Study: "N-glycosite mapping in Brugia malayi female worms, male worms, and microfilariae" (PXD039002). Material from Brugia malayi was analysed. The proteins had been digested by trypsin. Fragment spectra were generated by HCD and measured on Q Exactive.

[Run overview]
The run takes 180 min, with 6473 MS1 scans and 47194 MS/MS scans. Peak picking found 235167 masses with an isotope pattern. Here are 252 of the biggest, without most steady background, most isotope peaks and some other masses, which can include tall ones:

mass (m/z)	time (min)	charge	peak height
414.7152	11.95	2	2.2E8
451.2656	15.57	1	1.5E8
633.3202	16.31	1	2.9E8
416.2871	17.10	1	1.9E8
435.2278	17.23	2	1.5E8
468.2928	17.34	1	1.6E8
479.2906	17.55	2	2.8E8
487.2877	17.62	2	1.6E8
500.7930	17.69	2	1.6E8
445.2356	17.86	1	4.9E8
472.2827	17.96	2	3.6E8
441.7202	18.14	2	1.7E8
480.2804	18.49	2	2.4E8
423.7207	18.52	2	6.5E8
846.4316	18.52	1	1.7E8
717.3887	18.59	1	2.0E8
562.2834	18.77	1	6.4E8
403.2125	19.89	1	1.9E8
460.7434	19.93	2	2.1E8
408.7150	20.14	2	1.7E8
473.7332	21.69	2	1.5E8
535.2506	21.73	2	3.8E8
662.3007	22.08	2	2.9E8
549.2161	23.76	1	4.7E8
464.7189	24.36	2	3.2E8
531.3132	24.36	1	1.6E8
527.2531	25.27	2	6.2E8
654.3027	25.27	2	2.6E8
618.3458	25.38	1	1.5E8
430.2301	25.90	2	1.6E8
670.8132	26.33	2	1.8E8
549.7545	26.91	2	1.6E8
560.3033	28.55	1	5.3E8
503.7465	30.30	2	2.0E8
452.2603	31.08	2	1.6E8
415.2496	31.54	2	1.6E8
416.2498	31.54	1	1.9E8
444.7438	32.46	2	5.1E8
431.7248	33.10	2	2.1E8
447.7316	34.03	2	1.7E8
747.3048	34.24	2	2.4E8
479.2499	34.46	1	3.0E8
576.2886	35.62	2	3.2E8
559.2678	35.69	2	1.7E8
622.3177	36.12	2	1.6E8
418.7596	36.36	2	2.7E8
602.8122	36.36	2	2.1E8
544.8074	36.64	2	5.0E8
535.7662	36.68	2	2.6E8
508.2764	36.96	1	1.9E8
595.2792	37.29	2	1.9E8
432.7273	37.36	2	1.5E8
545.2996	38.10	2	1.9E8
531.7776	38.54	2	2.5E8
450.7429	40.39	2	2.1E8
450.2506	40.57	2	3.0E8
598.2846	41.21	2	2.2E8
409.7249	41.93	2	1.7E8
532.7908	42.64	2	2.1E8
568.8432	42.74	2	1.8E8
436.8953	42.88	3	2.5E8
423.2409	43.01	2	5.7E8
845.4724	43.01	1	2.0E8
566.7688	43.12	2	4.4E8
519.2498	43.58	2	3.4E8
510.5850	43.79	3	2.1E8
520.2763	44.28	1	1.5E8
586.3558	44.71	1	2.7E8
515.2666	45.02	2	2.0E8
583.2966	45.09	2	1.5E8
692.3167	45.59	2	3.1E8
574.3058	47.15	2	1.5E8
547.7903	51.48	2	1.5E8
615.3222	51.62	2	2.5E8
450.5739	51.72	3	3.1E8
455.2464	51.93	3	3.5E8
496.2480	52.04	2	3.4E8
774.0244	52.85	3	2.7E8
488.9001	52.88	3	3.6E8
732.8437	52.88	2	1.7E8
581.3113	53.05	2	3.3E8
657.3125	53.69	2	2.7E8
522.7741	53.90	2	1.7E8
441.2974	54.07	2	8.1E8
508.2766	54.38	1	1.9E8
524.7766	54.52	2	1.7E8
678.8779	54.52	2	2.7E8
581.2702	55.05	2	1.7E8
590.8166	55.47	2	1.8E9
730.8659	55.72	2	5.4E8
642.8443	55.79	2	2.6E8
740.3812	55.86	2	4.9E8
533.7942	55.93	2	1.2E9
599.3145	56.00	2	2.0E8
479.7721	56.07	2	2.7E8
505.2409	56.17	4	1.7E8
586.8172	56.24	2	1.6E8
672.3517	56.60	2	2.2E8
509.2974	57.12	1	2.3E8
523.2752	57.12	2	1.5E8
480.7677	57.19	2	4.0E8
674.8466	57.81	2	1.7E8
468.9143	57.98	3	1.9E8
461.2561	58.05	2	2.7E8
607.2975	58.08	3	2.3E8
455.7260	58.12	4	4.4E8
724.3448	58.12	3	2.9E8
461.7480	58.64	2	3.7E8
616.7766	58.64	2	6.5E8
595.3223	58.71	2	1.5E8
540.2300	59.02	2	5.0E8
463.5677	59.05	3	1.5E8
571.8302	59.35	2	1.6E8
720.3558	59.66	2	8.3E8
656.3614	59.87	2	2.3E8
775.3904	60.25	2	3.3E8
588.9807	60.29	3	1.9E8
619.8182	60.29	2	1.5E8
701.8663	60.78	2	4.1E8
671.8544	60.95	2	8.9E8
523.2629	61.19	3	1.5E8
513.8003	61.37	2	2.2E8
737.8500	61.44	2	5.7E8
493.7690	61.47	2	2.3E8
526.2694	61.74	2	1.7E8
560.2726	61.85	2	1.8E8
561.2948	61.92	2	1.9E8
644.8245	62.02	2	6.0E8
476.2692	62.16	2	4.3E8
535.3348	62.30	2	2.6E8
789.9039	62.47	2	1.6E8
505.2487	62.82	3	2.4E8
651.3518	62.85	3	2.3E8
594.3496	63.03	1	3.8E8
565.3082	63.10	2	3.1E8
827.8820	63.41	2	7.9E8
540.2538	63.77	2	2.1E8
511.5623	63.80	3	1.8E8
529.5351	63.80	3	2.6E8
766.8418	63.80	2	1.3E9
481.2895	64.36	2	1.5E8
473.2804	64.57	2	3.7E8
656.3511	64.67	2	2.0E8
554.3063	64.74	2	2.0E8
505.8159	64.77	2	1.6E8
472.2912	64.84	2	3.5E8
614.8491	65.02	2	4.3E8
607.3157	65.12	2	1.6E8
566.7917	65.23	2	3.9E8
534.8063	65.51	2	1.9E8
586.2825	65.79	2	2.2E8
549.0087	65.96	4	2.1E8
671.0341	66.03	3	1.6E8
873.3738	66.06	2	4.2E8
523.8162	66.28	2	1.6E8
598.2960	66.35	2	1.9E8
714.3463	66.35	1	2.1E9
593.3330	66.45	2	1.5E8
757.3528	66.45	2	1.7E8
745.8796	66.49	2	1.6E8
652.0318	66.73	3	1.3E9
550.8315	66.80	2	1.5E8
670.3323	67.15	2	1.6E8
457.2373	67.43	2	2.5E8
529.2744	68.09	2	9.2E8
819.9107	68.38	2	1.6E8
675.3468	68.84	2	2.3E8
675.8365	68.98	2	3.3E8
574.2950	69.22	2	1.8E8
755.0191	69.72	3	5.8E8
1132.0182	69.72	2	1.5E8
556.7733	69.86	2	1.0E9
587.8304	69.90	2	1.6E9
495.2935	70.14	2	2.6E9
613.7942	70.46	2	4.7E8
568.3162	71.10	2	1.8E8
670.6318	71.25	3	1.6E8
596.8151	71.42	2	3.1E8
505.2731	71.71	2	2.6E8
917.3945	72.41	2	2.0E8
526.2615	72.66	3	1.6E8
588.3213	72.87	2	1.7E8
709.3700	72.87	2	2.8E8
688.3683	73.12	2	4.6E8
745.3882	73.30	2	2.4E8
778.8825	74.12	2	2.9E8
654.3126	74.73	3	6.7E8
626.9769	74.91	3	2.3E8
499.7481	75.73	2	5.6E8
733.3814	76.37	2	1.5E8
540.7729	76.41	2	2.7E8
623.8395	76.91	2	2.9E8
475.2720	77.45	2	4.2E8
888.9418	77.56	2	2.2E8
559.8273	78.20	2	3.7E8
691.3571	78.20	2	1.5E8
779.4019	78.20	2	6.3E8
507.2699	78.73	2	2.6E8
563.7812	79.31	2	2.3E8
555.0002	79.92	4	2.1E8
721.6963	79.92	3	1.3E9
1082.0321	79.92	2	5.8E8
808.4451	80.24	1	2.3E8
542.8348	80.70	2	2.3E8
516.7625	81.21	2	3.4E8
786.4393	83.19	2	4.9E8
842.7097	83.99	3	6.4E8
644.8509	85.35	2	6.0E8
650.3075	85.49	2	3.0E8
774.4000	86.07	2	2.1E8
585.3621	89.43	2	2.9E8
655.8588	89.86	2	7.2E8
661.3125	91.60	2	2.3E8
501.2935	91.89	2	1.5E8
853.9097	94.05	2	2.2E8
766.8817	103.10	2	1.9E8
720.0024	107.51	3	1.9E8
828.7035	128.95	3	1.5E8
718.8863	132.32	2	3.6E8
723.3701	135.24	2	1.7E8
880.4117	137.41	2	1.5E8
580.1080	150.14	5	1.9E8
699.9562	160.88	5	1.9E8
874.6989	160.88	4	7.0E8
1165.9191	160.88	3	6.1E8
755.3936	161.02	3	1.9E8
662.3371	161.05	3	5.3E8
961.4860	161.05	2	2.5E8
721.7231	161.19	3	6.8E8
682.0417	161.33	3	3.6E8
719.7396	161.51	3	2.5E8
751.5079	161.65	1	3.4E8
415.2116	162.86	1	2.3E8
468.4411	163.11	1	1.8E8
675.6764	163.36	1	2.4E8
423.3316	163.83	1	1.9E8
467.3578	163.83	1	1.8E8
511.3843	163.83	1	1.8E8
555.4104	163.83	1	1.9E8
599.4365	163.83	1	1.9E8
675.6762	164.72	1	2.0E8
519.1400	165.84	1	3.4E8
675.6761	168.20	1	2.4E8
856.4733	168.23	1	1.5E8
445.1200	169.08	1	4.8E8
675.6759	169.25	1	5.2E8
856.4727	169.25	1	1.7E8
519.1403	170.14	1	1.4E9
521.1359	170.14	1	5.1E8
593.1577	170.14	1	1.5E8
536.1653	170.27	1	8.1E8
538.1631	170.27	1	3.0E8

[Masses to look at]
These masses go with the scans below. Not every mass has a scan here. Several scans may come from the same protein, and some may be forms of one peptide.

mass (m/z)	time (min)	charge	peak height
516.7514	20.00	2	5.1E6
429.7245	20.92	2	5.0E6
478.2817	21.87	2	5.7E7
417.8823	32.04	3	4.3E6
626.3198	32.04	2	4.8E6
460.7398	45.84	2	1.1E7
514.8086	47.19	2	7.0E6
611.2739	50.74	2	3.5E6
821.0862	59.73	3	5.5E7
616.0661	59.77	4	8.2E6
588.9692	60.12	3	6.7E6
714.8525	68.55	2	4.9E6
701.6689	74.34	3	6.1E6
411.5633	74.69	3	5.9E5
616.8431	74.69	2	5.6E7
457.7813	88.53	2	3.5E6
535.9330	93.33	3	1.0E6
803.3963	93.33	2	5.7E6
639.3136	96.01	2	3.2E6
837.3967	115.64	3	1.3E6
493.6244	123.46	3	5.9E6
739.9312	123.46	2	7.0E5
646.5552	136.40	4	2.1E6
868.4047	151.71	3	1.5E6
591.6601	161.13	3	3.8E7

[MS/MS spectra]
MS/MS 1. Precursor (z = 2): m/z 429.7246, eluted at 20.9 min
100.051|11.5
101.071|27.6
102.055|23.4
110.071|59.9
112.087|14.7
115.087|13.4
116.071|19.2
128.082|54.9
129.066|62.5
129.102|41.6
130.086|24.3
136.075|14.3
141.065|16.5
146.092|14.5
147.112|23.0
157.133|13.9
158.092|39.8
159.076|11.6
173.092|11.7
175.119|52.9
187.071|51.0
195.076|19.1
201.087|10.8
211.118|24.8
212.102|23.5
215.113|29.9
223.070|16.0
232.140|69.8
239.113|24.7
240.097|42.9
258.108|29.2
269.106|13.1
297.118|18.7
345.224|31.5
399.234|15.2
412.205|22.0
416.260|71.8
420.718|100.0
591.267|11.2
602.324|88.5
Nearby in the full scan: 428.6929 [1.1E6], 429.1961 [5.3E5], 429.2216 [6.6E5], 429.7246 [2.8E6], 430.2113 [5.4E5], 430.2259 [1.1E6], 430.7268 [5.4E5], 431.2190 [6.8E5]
Likeliest peptide: QQGEAIGR, firm, 99%
Assignments: a1 (101.071), immonium E (102.055), immonium R-17 (112.087), y1-17 (158.092), int GE-28 (159.076), int EA-28 (173.092), y1 (175.119), int GE (187.071), int EA (201.087), y2-17 (215.113), y2 (232.140), b2-18 (239.113), b2-17 (240.097), int GEA (258.108), b3-17 (297.118), y3 (345.224), y4-17 (399.234), y4 (416.260), p-18^2 (420.718), y6 (602.324)

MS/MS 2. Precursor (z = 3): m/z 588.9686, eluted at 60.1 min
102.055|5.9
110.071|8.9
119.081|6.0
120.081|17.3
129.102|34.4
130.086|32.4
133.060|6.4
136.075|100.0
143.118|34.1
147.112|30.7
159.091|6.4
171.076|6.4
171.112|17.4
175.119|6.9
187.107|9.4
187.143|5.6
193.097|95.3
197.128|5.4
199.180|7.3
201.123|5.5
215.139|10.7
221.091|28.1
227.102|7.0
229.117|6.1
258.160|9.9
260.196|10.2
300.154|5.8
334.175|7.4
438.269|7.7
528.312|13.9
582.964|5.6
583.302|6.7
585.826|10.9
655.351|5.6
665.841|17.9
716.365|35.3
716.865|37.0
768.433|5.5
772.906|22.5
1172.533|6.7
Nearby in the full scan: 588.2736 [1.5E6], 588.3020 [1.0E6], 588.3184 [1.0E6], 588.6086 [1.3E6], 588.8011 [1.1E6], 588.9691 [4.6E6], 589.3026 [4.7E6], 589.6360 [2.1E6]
Likeliest peptide: GYLTC(cam)N(deam)GRPESGVLIK, firm, 98%
Assignments: immonium E (102.055), y1-18 (129.102), y1-17 (130.086), immonium Y (136.075), y1 (147.112), y3^2 (187.143), a2 (193.097), int LT-18 (197.128), int LT (215.139), b2 (221.091), int PE (227.102), y2 (260.196), b3 (334.175), y10^2 (528.312), p-18^3 (582.964), p-18^3 iso1 (583.302), y11^2 (585.826), y12^2 (665.841), y13^2 (716.365), y13^2 iso1 (716.865), y14^2 (772.906)

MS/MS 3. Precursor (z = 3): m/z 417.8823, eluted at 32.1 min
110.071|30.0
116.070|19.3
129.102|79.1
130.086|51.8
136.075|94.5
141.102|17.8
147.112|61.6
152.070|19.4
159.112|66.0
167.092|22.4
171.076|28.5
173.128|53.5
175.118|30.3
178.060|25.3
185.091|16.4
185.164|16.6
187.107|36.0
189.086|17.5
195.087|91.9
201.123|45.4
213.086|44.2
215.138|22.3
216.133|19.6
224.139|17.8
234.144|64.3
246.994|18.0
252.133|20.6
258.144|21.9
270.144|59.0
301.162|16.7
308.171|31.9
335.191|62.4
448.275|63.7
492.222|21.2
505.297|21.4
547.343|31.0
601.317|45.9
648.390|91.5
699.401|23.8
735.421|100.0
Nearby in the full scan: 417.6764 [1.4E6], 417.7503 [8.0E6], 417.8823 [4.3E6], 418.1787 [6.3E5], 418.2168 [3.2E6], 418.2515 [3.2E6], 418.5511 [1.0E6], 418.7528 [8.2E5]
Likeliest peptide: GHLQTNPDLEK, good, 90%
Assignments: immonium H (110.071), y1-18 (129.102), y1-17 (130.086), y1 (147.112), a2 (167.092), b2 (195.087), y2-18 (258.144), y5^2 (301.162), b3 (308.171), y5 (601.317)

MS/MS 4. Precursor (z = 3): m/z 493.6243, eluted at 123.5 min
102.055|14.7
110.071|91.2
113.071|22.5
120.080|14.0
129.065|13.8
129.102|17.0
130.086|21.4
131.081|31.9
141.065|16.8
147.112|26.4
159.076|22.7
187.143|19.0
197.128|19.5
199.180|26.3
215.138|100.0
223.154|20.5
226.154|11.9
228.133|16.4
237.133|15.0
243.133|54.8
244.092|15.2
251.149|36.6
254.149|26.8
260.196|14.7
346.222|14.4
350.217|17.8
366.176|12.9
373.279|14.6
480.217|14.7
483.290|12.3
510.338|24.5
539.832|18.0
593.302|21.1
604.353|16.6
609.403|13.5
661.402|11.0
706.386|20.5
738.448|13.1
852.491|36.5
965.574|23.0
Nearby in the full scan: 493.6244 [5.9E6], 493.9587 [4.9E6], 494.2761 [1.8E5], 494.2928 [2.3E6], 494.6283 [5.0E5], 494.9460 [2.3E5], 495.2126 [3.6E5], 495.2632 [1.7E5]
Likeliest peptide: GTIEILNEVHLIK, firm, 99%
Assignments: immonium E (102.055), immonium H (110.071), y1-18 (129.102), y1-17 (130.086), a2 (131.081), b2-18 (141.065), y1 (147.112), b2 (159.076), y3^2 (187.143), int TI-18 (197.128), int TI (215.138), int HL-28 (223.154), int LN (228.133), int VH (237.133), int IE (243.133), int NE (244.092), int HL (251.149), b3-18 (254.149), y2 (260.196), int VHL (350.217), int EVH (366.176), y3 (373.279), int NEVH (480.217), y8^2 (483.290), y4 (510.338), y9^2 (539.832), y10^2 (604.353), y5 (609.403), y6 (738.448), y7 (852.491), y8 (965.574)

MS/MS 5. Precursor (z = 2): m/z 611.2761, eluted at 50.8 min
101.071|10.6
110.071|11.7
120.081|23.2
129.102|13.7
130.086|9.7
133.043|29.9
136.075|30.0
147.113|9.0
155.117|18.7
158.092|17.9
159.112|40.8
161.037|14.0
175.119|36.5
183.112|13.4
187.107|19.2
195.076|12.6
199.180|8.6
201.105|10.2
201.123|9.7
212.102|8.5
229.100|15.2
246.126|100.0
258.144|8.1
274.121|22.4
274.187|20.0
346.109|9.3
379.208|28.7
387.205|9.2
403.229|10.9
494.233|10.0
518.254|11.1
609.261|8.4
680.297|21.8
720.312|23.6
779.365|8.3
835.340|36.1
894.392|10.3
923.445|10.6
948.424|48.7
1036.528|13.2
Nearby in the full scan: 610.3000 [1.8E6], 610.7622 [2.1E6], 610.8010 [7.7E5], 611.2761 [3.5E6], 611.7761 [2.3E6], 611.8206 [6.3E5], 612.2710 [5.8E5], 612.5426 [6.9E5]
Likeliest peptide: C(cam)LLDSDDEVR, firm, 99%
Assignments: a1 (133.043), y1-17 (158.092), y1 (175.119), a2 (246.126), b2 (274.121), y2 (274.187), b3 (387.205), y3 (403.229), y4 (518.254), y6 (720.312), y7 (835.340), y8 (948.424)

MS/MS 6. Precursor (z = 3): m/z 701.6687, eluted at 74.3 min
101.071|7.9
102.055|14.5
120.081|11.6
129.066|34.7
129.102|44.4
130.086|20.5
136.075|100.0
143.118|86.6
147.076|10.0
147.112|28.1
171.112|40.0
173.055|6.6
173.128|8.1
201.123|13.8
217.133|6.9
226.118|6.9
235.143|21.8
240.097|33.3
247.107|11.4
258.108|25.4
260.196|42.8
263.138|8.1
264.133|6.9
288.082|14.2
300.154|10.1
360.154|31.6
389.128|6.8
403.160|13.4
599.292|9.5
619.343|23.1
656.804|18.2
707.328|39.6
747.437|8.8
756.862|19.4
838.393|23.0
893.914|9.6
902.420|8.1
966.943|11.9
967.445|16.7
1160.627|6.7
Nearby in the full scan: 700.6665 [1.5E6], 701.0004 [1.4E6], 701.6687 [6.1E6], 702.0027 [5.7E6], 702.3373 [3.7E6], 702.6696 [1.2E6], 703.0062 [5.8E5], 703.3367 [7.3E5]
Likeliest peptide: AVEQYVTN(deam)GDYDKPFDLK, firm, 98%
Assignments: immonium Q (101.071), immonium E (102.055), immonium F (120.081), y1-18 (129.102), y1-17 (130.086), immonium Y (136.075), a2 (143.118), y1 (147.112), b2 (171.112), int N(deam)G (173.055), int VT-28 (173.128), int VT (201.123), int YV-28 (235.143), int EQ-18 (240.097), int EQ (258.108), y2 (260.196), int YV (263.138), int N(deam)GD (288.082), b3 (300.154), int PFD (360.154), int TN(deam)GD (389.128), y10^2 (599.292), y5 (619.343), y11^2 (656.804), y12^2 (707.328), y6 (747.437), y13^2 (756.862), y14^2 (838.393), y15-17^2 (893.914), y15^2 (902.420), y16^2 (966.943), y16^2 iso1 (967.445)

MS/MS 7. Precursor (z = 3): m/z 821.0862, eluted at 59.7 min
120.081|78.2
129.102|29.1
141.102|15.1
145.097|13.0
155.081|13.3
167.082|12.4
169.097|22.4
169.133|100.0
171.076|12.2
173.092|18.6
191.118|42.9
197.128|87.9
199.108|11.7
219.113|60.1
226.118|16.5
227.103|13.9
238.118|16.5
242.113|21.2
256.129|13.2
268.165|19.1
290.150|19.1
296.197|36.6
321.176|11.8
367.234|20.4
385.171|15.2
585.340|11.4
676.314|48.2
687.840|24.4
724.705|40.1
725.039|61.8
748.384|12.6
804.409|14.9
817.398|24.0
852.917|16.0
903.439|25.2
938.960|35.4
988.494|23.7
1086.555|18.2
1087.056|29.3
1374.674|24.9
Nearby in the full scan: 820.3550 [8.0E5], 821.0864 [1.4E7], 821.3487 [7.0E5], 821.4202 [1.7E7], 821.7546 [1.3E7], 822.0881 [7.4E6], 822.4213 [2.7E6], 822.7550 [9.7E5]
Likeliest peptide: FAAPVVATASTAPSAESVKPEESSK, good, 90%
Assignments: immonium F (120.081), y1-18 (129.102), int AP-28 (141.102), int AT-28 (145.097), int AT-18 (155.081), int AP (169.097), int PV-28 (169.133), int AT (173.092), a2 (191.118), int PV (197.128), int PE-28 (199.108), b2 (219.113), int PE (227.103), int APS-18 (238.118), int APS (256.129), int APV (268.165), b3 (290.150), int PVV (296.197), y3 (321.176), int APVV (367.234), int PSAE (385.171), b6 (585.340), y6 (676.314), y13^2 (687.840), y22^3 (724.705), y22^3 iso1 (725.039), y23^3 (748.384), y7 (804.409), y16^2 (817.398), y17^2 (852.917), y18^2 (903.439), y19^2 (938.960), y20^2 (988.494), y22^2 (1086.555), y22^2 iso1 (1087.056), y13 (1374.674)

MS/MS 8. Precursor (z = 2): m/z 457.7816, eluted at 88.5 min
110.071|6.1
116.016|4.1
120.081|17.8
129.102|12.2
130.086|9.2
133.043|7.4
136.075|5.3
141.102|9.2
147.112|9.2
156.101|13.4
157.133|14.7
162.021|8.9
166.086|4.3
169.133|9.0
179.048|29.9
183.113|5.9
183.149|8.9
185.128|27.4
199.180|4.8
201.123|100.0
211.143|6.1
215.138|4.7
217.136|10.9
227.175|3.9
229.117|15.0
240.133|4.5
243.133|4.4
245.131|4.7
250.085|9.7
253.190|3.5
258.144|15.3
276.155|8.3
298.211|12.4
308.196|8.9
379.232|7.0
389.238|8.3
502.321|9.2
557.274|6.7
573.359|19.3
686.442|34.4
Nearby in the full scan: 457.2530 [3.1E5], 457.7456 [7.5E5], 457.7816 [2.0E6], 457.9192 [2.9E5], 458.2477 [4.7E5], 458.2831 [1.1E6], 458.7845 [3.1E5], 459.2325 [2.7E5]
Likeliest peptide: DIIALLEK, firm, 98%
Assignments: y1-18 (129.102), y1-17 (130.086), y1 (147.112), int IA-28 (157.133), int IA (185.128), int II-28 (199.180), a2 (201.123), int LE-28 (215.138), int II (227.175), b2 (229.117), int LE (243.133), y2-18 (258.144), y2 (276.155), int IIA (298.211), y3 (389.238), y4 (502.321), y5 (573.359), y6 (686.442)

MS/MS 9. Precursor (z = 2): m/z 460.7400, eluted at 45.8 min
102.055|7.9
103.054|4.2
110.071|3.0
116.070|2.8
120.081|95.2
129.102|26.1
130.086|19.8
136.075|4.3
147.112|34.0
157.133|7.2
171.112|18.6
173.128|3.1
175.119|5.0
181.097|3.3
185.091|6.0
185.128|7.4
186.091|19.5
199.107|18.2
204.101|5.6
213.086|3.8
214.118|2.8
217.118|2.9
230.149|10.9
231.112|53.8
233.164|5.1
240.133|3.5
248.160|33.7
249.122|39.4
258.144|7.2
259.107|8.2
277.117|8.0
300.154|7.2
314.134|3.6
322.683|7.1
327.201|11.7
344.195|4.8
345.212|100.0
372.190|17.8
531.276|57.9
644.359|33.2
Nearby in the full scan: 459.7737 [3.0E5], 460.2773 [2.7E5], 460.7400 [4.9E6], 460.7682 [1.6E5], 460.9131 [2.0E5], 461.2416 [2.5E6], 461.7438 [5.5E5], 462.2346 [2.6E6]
Likeliest peptide: EFLADPTK, firm, 99%
Assignments: a1 (102.055), immonium F (120.081), y1-18 (129.102), y1-17 (130.086), y1 (147.112), int LA-28 (157.133), int PT-28 (171.112), int PT-18 (181.097), int DP-28 (185.091), int LA (185.128), int PT (199.107), int DP (213.086), y2-18 (230.149), y2 (248.160), a2 (249.122), b2-18 (259.107), b2 (277.117), int LAD (300.154), int DPT (314.134), y6^2 (322.683), y3-18 (327.201), y3 (345.212), b3-18 (372.190), y5 (531.276), y6 (644.359)

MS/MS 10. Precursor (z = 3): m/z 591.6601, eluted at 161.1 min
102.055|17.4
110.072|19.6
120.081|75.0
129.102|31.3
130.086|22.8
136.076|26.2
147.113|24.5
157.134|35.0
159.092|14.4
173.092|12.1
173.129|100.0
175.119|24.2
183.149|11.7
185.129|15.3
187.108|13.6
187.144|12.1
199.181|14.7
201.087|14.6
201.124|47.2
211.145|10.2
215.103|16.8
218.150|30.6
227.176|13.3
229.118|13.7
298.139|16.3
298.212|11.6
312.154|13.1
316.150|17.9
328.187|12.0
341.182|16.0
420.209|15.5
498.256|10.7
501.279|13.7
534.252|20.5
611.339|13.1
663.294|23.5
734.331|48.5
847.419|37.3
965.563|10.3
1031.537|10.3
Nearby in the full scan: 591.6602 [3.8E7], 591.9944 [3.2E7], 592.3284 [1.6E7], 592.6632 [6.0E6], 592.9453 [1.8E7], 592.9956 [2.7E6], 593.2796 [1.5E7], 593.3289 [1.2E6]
Likeliest peptide: SIVDTIIAIIAENSDAK, firm, 99%
Assignments: immonium E (102.055), y1-18 (129.102), y1-17 (130.086), y1 (147.113), int IA-28 (157.134), int AE-28 (173.092), a2 (173.129), int IA (185.129), int VD-28 (187.108), int II-28 (199.181), int AE (201.087), b2 (201.124), int VD (215.103), y2 (218.150), int II (227.176), int IIA (298.212), y3-17 (316.150), int IVD (328.187), y4 (420.209), b5-18 (498.256), y5 (534.252), b6-18 (611.339), y6 (663.294), y7 (734.331), y8 (847.419), y10 (1031.537)

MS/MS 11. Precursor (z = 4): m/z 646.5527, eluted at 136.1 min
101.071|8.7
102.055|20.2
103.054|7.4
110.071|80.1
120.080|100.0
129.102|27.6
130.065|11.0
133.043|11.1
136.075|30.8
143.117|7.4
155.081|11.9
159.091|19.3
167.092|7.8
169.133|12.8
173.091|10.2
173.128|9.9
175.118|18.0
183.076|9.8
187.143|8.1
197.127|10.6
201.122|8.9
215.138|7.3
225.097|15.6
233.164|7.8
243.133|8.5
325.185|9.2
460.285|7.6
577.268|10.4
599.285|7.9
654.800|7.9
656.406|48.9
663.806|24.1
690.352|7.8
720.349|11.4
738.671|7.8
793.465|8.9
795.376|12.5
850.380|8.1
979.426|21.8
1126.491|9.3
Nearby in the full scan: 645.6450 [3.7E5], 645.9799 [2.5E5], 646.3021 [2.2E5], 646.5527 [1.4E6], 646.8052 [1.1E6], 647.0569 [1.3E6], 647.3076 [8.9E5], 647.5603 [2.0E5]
Likeliest peptide: EAGLSHLC(cam)EFIEDC(cam)EHPVLATR, good, 90%
Assignments: a1 (102.055), immonium H (110.071), immonium F (120.080), immonium C(cam) (133.043), int PV-28 (169.133), a2 (173.091), int LS-28 (173.128), y1 (175.118), b2-18 (183.076), int PV (197.127), int LS (201.122), int IE-28 (215.138), int SH (225.097), int IE (243.133), y4 (460.285), b6-18 (577.268), y10^2 (599.285), y11-18^2 (654.800), y6 (656.406), y11^2 (663.806), b7-18 (690.352), y12^2 (720.349), y7 (793.465), b8-18 (850.380), b9-18 (979.426), b10-18 (1126.491)

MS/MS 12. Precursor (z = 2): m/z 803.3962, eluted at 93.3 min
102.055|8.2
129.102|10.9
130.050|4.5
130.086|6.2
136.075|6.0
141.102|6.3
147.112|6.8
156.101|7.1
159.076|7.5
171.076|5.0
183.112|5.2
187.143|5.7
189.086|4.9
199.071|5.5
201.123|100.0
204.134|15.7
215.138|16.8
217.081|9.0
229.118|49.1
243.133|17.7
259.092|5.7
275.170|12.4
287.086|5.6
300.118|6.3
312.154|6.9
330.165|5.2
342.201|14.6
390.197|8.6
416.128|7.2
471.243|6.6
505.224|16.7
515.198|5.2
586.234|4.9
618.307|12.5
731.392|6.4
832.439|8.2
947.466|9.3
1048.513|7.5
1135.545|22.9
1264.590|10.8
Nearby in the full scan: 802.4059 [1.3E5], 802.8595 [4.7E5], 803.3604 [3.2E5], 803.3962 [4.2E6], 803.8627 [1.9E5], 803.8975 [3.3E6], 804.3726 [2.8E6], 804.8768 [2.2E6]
Likeliest peptide: DILESTDTLIDDAGK, firm, 99%
Assignments: immonium E (102.055), y1-18 (129.102), y1-17 (130.086), y1 (147.112), int ST-18 (171.076), int TL-28 (187.143), int ST (189.086), int ES-18 (199.071), a2 (201.123), y2 (204.134), int TL (215.138), int ES (217.081), b2 (229.118), int LE (243.133), y3 (275.170), int LES-18 (312.154), int LES (330.165), b3 (342.201), y4 (390.197), b4 (471.243), y5 (505.224), y6 (618.307), y7 (731.392), y8 (832.439), y9 (947.466), y10 (1048.513), y11 (1135.545), y12 (1264.590)

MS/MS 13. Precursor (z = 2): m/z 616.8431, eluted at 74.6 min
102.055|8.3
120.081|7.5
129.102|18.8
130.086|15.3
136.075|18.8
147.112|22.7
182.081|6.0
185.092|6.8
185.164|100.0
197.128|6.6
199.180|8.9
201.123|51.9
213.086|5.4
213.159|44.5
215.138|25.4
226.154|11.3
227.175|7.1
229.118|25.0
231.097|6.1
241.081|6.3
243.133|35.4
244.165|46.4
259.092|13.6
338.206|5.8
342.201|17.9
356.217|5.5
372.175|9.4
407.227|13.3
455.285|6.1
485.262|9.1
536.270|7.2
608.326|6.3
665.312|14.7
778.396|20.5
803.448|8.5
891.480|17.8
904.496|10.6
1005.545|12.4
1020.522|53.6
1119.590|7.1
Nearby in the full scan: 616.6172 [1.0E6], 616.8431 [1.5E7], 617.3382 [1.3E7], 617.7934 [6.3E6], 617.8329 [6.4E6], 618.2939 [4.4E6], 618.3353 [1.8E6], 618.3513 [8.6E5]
Likeliest peptide: IVELLEEYPK, firm, 99%
Assignments: immonium E (102.055), y1-18 (129.102), y1-17 (130.086), immonium Y (136.075), y1 (147.112), a2 (185.164), int LL-28 (199.180), int VE-28 (201.123), b2 (213.159), int EL-28 (215.138), y2-18 (226.154), int LL (227.175), int VE (229.118), int EE-28 (231.097), int EE-18 (241.081), int EL (243.133), y2 (244.165), int EE (259.092), int ELL-18 (338.206), b3 (342.201), int ELL (356.217), int LEE (372.175), y3 (407.227), b4 (455.285), int ELLE (485.262), y4 (536.270), p-17^2 (608.326), y5 (665.312), y6 (778.396), y7 (891.480), y8 (1020.522), y9 (1119.590)

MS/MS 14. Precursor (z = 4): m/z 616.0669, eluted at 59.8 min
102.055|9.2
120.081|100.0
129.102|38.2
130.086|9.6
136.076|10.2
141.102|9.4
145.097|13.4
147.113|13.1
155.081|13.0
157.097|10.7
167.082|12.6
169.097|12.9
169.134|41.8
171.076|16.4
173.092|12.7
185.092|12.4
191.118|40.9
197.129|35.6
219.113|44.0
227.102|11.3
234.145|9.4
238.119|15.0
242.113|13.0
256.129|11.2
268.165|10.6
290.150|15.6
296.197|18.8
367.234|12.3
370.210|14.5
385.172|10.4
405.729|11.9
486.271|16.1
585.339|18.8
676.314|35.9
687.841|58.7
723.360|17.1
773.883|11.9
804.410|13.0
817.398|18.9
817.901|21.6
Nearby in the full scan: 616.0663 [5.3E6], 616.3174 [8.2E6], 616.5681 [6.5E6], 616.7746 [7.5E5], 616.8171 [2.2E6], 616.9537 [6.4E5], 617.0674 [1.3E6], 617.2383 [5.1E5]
Same neutral mass as scan 7, in a different charge state and at about the same time. The peaks in common include that scan's b2, b3, b6, y6, y7, y13^2 and y16^2.
Likeliest peptide: FAAPVVATASTAPSAESVKPEESSK, firm, 99%
Assignments: immonium E (102.055), immonium F (120.081), y1-18 (129.102), y1-17 (130.086), int AP-28 (141.102), int AT-28 (145.097), y1 (147.113), int AT-18 (155.081), int PS-28 (157.097), int PS-18 (167.082), int AP (169.097), int PV-28 (169.134), int AT (173.092), int PS (185.092), a2 (191.118), int PV (197.129), b2 (219.113), int PE (227.102), y2 (234.145), int APS-18 (238.119), int APS (256.129), int APV (268.165), b3 (290.150), int PVV (296.197), int APVV (367.234), int PSAE (385.172), b5 (486.271), b6 (585.339), y6 (676.314), y13^2 (687.841), y14^2 (723.360), y15^2 (773.883), y7 (804.410), y16^2 (817.398), y16^2 iso1 (817.901)

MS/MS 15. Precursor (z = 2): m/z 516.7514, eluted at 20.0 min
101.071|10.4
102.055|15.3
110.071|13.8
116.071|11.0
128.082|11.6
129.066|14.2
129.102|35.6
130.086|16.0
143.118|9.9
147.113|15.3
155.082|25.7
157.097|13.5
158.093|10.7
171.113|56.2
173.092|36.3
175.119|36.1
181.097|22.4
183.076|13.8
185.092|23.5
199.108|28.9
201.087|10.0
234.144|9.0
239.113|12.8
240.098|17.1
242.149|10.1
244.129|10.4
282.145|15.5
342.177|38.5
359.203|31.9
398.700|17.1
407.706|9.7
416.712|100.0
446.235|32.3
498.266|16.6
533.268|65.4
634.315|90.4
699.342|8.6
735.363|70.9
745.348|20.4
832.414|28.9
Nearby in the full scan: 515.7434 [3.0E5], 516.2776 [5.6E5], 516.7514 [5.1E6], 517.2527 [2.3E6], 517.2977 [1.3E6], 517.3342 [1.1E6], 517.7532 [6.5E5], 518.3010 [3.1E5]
Likeliest peptide: EAPTTSSPSR, firm, 99%
Assignments: a1 (102.055), int SP-28 (157.097), y1-17 (158.093), int PT-28 (171.113), a2 (173.092), y1 (175.119), int PT-18 (181.097), b2-18 (183.076), int SP (185.092), int PT (199.108), b2 (201.087), y3-17 (342.177), y3 (359.203), y8-18^2 (407.706), y8^2 (416.712), y4 (446.235), y5 (533.268), y6 (634.315), y7 (735.363), y8 (832.414)

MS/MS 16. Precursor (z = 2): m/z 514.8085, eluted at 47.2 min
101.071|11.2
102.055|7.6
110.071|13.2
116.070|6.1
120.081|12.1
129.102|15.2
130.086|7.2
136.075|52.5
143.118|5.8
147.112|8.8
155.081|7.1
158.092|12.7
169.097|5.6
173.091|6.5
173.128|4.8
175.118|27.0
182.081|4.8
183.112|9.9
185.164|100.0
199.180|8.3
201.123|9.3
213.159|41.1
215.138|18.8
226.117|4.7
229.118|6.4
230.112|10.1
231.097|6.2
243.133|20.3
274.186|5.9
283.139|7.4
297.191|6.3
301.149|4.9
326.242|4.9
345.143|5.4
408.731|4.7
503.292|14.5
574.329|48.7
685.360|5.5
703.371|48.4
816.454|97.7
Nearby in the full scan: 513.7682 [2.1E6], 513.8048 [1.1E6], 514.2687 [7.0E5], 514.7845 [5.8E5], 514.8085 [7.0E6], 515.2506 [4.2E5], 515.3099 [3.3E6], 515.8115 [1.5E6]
Likeliest peptide: VILEATQVR, firm, 99%
Assignments: immonium Q (101.071), immonium E (102.055), int AT-18 (155.081), y1-17 (158.092), int AT (173.091), y1 (175.118), a2 (185.164), b2 (213.159), int LE-28 (215.138), int TQ (230.112), int LE (243.133), y2 (274.186), int ATQ-18 (283.139), int ATQ (301.149), b3 (326.242), y7^2 (408.731), y4 (503.292), y5 (574.329), y6-18 (685.360), y6 (703.371), y7 (816.454)

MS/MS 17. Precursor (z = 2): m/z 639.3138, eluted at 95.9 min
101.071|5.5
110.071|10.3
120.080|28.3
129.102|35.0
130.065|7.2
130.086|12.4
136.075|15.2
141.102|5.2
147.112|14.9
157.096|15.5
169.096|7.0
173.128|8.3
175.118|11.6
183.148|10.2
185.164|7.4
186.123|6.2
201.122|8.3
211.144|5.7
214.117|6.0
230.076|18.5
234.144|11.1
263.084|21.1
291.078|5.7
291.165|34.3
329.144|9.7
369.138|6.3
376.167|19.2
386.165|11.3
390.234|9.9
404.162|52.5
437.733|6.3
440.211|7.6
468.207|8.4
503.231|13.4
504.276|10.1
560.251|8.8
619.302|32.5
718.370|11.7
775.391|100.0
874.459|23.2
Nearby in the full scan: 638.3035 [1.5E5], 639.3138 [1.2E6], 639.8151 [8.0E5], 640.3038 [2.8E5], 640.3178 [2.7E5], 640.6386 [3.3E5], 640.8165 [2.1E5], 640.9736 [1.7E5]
Likeliest peptide: C(pyrocam)FIVGVDNVGSK, fair, 75% or none of these, speculative, 25%
Assignments: immonium F (120.080), y1-18 (129.102), y1-17 (130.086), y1 (147.112), int VG (157.096), int NV-28 (186.123), int NV (214.117), int DN (230.076), y2 (234.144), a2 (263.084), b2 (291.078), y3 (291.165), int VDN (329.144), a3 (376.167), int GVDN (386.165), y4 (390.234), b3 (404.162), y9^2 (437.733), b4 (503.231), y5 (504.276), b5 (560.251), y6 (619.302), y7 (718.370), y8 (775.391), y9 (874.459)

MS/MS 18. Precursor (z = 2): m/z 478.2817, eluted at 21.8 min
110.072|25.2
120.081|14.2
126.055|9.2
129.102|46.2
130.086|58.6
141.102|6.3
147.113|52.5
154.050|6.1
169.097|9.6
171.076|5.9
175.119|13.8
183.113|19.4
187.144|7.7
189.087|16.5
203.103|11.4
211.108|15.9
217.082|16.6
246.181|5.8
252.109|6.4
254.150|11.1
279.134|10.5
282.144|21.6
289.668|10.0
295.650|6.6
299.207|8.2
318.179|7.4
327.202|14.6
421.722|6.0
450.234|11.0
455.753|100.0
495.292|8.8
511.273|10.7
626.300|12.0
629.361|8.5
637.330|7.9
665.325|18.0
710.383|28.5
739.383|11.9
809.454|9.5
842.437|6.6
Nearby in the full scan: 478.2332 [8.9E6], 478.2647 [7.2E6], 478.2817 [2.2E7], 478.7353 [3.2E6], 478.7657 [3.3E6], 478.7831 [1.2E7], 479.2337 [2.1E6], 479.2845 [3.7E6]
Likeliest peptide: no reliable match

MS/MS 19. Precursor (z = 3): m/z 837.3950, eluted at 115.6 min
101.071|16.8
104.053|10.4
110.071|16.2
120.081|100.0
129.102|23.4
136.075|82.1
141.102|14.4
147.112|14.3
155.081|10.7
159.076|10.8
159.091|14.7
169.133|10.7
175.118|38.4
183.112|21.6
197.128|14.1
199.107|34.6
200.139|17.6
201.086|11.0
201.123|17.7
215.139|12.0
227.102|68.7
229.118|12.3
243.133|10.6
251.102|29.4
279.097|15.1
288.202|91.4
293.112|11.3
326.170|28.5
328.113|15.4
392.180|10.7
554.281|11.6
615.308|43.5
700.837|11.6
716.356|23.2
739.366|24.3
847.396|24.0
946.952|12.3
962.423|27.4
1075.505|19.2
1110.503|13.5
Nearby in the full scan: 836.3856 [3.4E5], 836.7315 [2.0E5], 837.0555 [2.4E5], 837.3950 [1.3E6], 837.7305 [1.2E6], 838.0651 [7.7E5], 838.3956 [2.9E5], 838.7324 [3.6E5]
Likeliest peptide: Q(deam)VYENGTVFAPEVLDMTPDDIR, tentative, 55% or QVYEN(deam)GTVFAPEVLDMTPDDIR, speculative, 35%
The doubt is over which residue is modified.
Assignments (first sequence): immonium M (104.053), immonium F (120.081), immonium Y (136.075), int GT (159.076), y1 (175.118), int TP (199.107), a2 (201.123), int PE (227.102), b2 (229.118), y2 (288.202), int YE (293.112), int PEV (326.170), int PDD (328.113), b3 (392.180), int PEVLD (554.281), y5 (615.308), y12^2 (700.837), y6 (716.356), y7 (847.396), y8 (962.423), y9 (1075.505), b10 (1110.503)

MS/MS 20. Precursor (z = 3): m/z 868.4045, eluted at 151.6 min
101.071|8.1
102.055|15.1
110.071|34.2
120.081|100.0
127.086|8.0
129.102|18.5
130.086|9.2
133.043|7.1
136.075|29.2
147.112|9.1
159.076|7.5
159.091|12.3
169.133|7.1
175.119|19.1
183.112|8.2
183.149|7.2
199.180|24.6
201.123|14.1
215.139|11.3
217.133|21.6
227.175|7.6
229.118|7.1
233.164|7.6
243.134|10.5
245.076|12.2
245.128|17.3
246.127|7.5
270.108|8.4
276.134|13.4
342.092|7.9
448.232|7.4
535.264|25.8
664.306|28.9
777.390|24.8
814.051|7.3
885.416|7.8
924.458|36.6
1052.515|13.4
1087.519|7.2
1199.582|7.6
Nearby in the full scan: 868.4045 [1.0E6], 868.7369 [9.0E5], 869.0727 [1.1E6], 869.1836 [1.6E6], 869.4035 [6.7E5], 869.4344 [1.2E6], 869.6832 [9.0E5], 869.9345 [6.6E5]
Likeliest peptide: LIEDDEAGTESPFFQFIESC(cam)LR, good, 90%
Assignments: immonium Q (101.071), immonium E (102.055), immonium F (120.081), immonium C(cam) (133.043), int GT (159.076), y1 (175.119), a2 (199.180), int IE-28 (215.139), int PF-28 (217.133), b2 (227.175), int IE (243.134), int ED (245.076), int PF (245.128), int FQ (276.134), y3 (448.232), y4 (535.264), y5 (664.306), y6 (777.390), y7 (924.458), y8 (1052.515), y9 (1199.582)

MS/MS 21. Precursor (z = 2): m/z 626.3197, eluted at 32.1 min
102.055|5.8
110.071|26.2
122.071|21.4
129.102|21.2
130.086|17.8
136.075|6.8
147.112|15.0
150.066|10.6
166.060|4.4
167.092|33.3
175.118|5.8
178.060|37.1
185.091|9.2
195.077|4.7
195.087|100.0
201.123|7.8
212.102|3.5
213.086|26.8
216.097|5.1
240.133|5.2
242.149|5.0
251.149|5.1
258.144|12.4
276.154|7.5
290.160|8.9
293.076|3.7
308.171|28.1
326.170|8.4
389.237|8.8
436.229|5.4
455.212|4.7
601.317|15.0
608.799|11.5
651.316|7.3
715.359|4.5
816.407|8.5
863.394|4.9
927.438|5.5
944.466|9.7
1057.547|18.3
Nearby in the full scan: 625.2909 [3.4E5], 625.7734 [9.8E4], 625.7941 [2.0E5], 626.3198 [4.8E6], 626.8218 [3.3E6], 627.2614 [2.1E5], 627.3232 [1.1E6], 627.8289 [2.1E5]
The same neutral mass as scan 3, in a different charge state and at about the same time. The peaks in common include that scan's b2, b3, y1 and y5.
Likeliest peptide: GHLQTNPDLEK, firm, 99%
Assignments: immonium E (102.055), immonium H (110.071), y1-18 (129.102), y1-17 (130.086), y1 (147.112), a2 (167.092), int PD-28 (185.091), b2 (195.087), int NP (212.102), int PD (213.086), int TN (216.097), int LQ (242.149), int HL (251.149), y2-18 (258.144), y2 (276.154), b3-18 (290.160), b3 (308.171), int PDL (326.170), y3 (389.237), b4 (436.229), int PDLE (455.212), y5 (601.317), b6 (651.316), y6 (715.359), y7 (816.407), b8 (863.394), y8-17 (927.438), y8 (944.466), y9 (1057.547)

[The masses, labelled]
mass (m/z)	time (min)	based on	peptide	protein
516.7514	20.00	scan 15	EAPTTSSPSR	bma-copg-1
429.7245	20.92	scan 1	QQGEAIGR	bma-copg-1
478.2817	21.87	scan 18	no label	-
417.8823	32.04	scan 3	GHLQTNPDLEK	bma-rla-0
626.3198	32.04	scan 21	GHLQTNPDLEK	bma-rla-0
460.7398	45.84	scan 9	EFLADPTK	bma-rla-0
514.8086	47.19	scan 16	VILEATQVR	bma-copg-1
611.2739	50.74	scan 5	C(cam)LLDSDDEVR	bma-copg-1
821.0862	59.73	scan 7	FAAPVVATASTAPSAESVKPEESSK	bma-rla-0
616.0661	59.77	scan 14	FAAPVVATASTAPSAESVKPEESSK	bma-rla-0
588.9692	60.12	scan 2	GYLTC(cam)N(deam)GRPESGVLIK	bma-ttr-5.1
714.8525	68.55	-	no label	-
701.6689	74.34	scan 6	AVEQYVTN(deam)GDYDKPFDLK	bma-copg-1
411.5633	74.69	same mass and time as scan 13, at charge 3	IVELLEEYPK	bma-rla-0
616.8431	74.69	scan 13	IVELLEEYPK	bma-rla-0
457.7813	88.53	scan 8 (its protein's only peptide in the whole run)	DIIALLEK	bma-unc-33 (rests on one peptide)
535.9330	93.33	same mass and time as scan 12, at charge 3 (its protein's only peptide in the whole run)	DILESTDTLIDDAGK	Uncharacterized protein (A0A4E9F930) (rests on one peptide)
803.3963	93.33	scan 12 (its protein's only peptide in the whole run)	DILESTDTLIDDAGK	Uncharacterized protein (A0A4E9F930) (rests on one peptide)
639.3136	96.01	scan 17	C(pyrocam)FIVGVDNVGSK (uncertain)	bma-rla-0, if the peptide is right
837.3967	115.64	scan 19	Q(deam)VYENGTVFAPEVLDMTPDDIR (site uncertain)	bma-rla-0
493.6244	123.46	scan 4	GTIEILNEVHLIK	bma-rla-0
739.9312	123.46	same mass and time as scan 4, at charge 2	GTIEILNEVHLIK	bma-rla-0
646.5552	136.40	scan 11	EAGLSHLC(cam)EFIEDC(cam)EHPVLATR	bma-copg-1
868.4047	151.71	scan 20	LIEDDEAGTESPFFQFIESC(cam)LR	bma-copg-1
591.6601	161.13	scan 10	SIVDTIIAIIAENSDAK	bma-copg-1

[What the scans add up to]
- Scans 1, 5, 6, 10, 11, 15, 16 and 20: 8 peptides of Gamma-coat protein (bma-copg-1, A0A0H5S9F9). These scans cover residues 66-73, 249-270, 426-464, 472-481, 490-498, 526-535 and 571-588 of its 892 residues.
- Scans 3, 4, 7, 9, 13, 14, 19 and 21: 6 peptides of 60S acidic ribosomal protein P0 (bma-rla-0, A0A0K0IYX6). These scans cover residues 17-26, 67-77, 150-162, 191-212 and 267-299 of its 320 residues. Scan 17 may belong here too.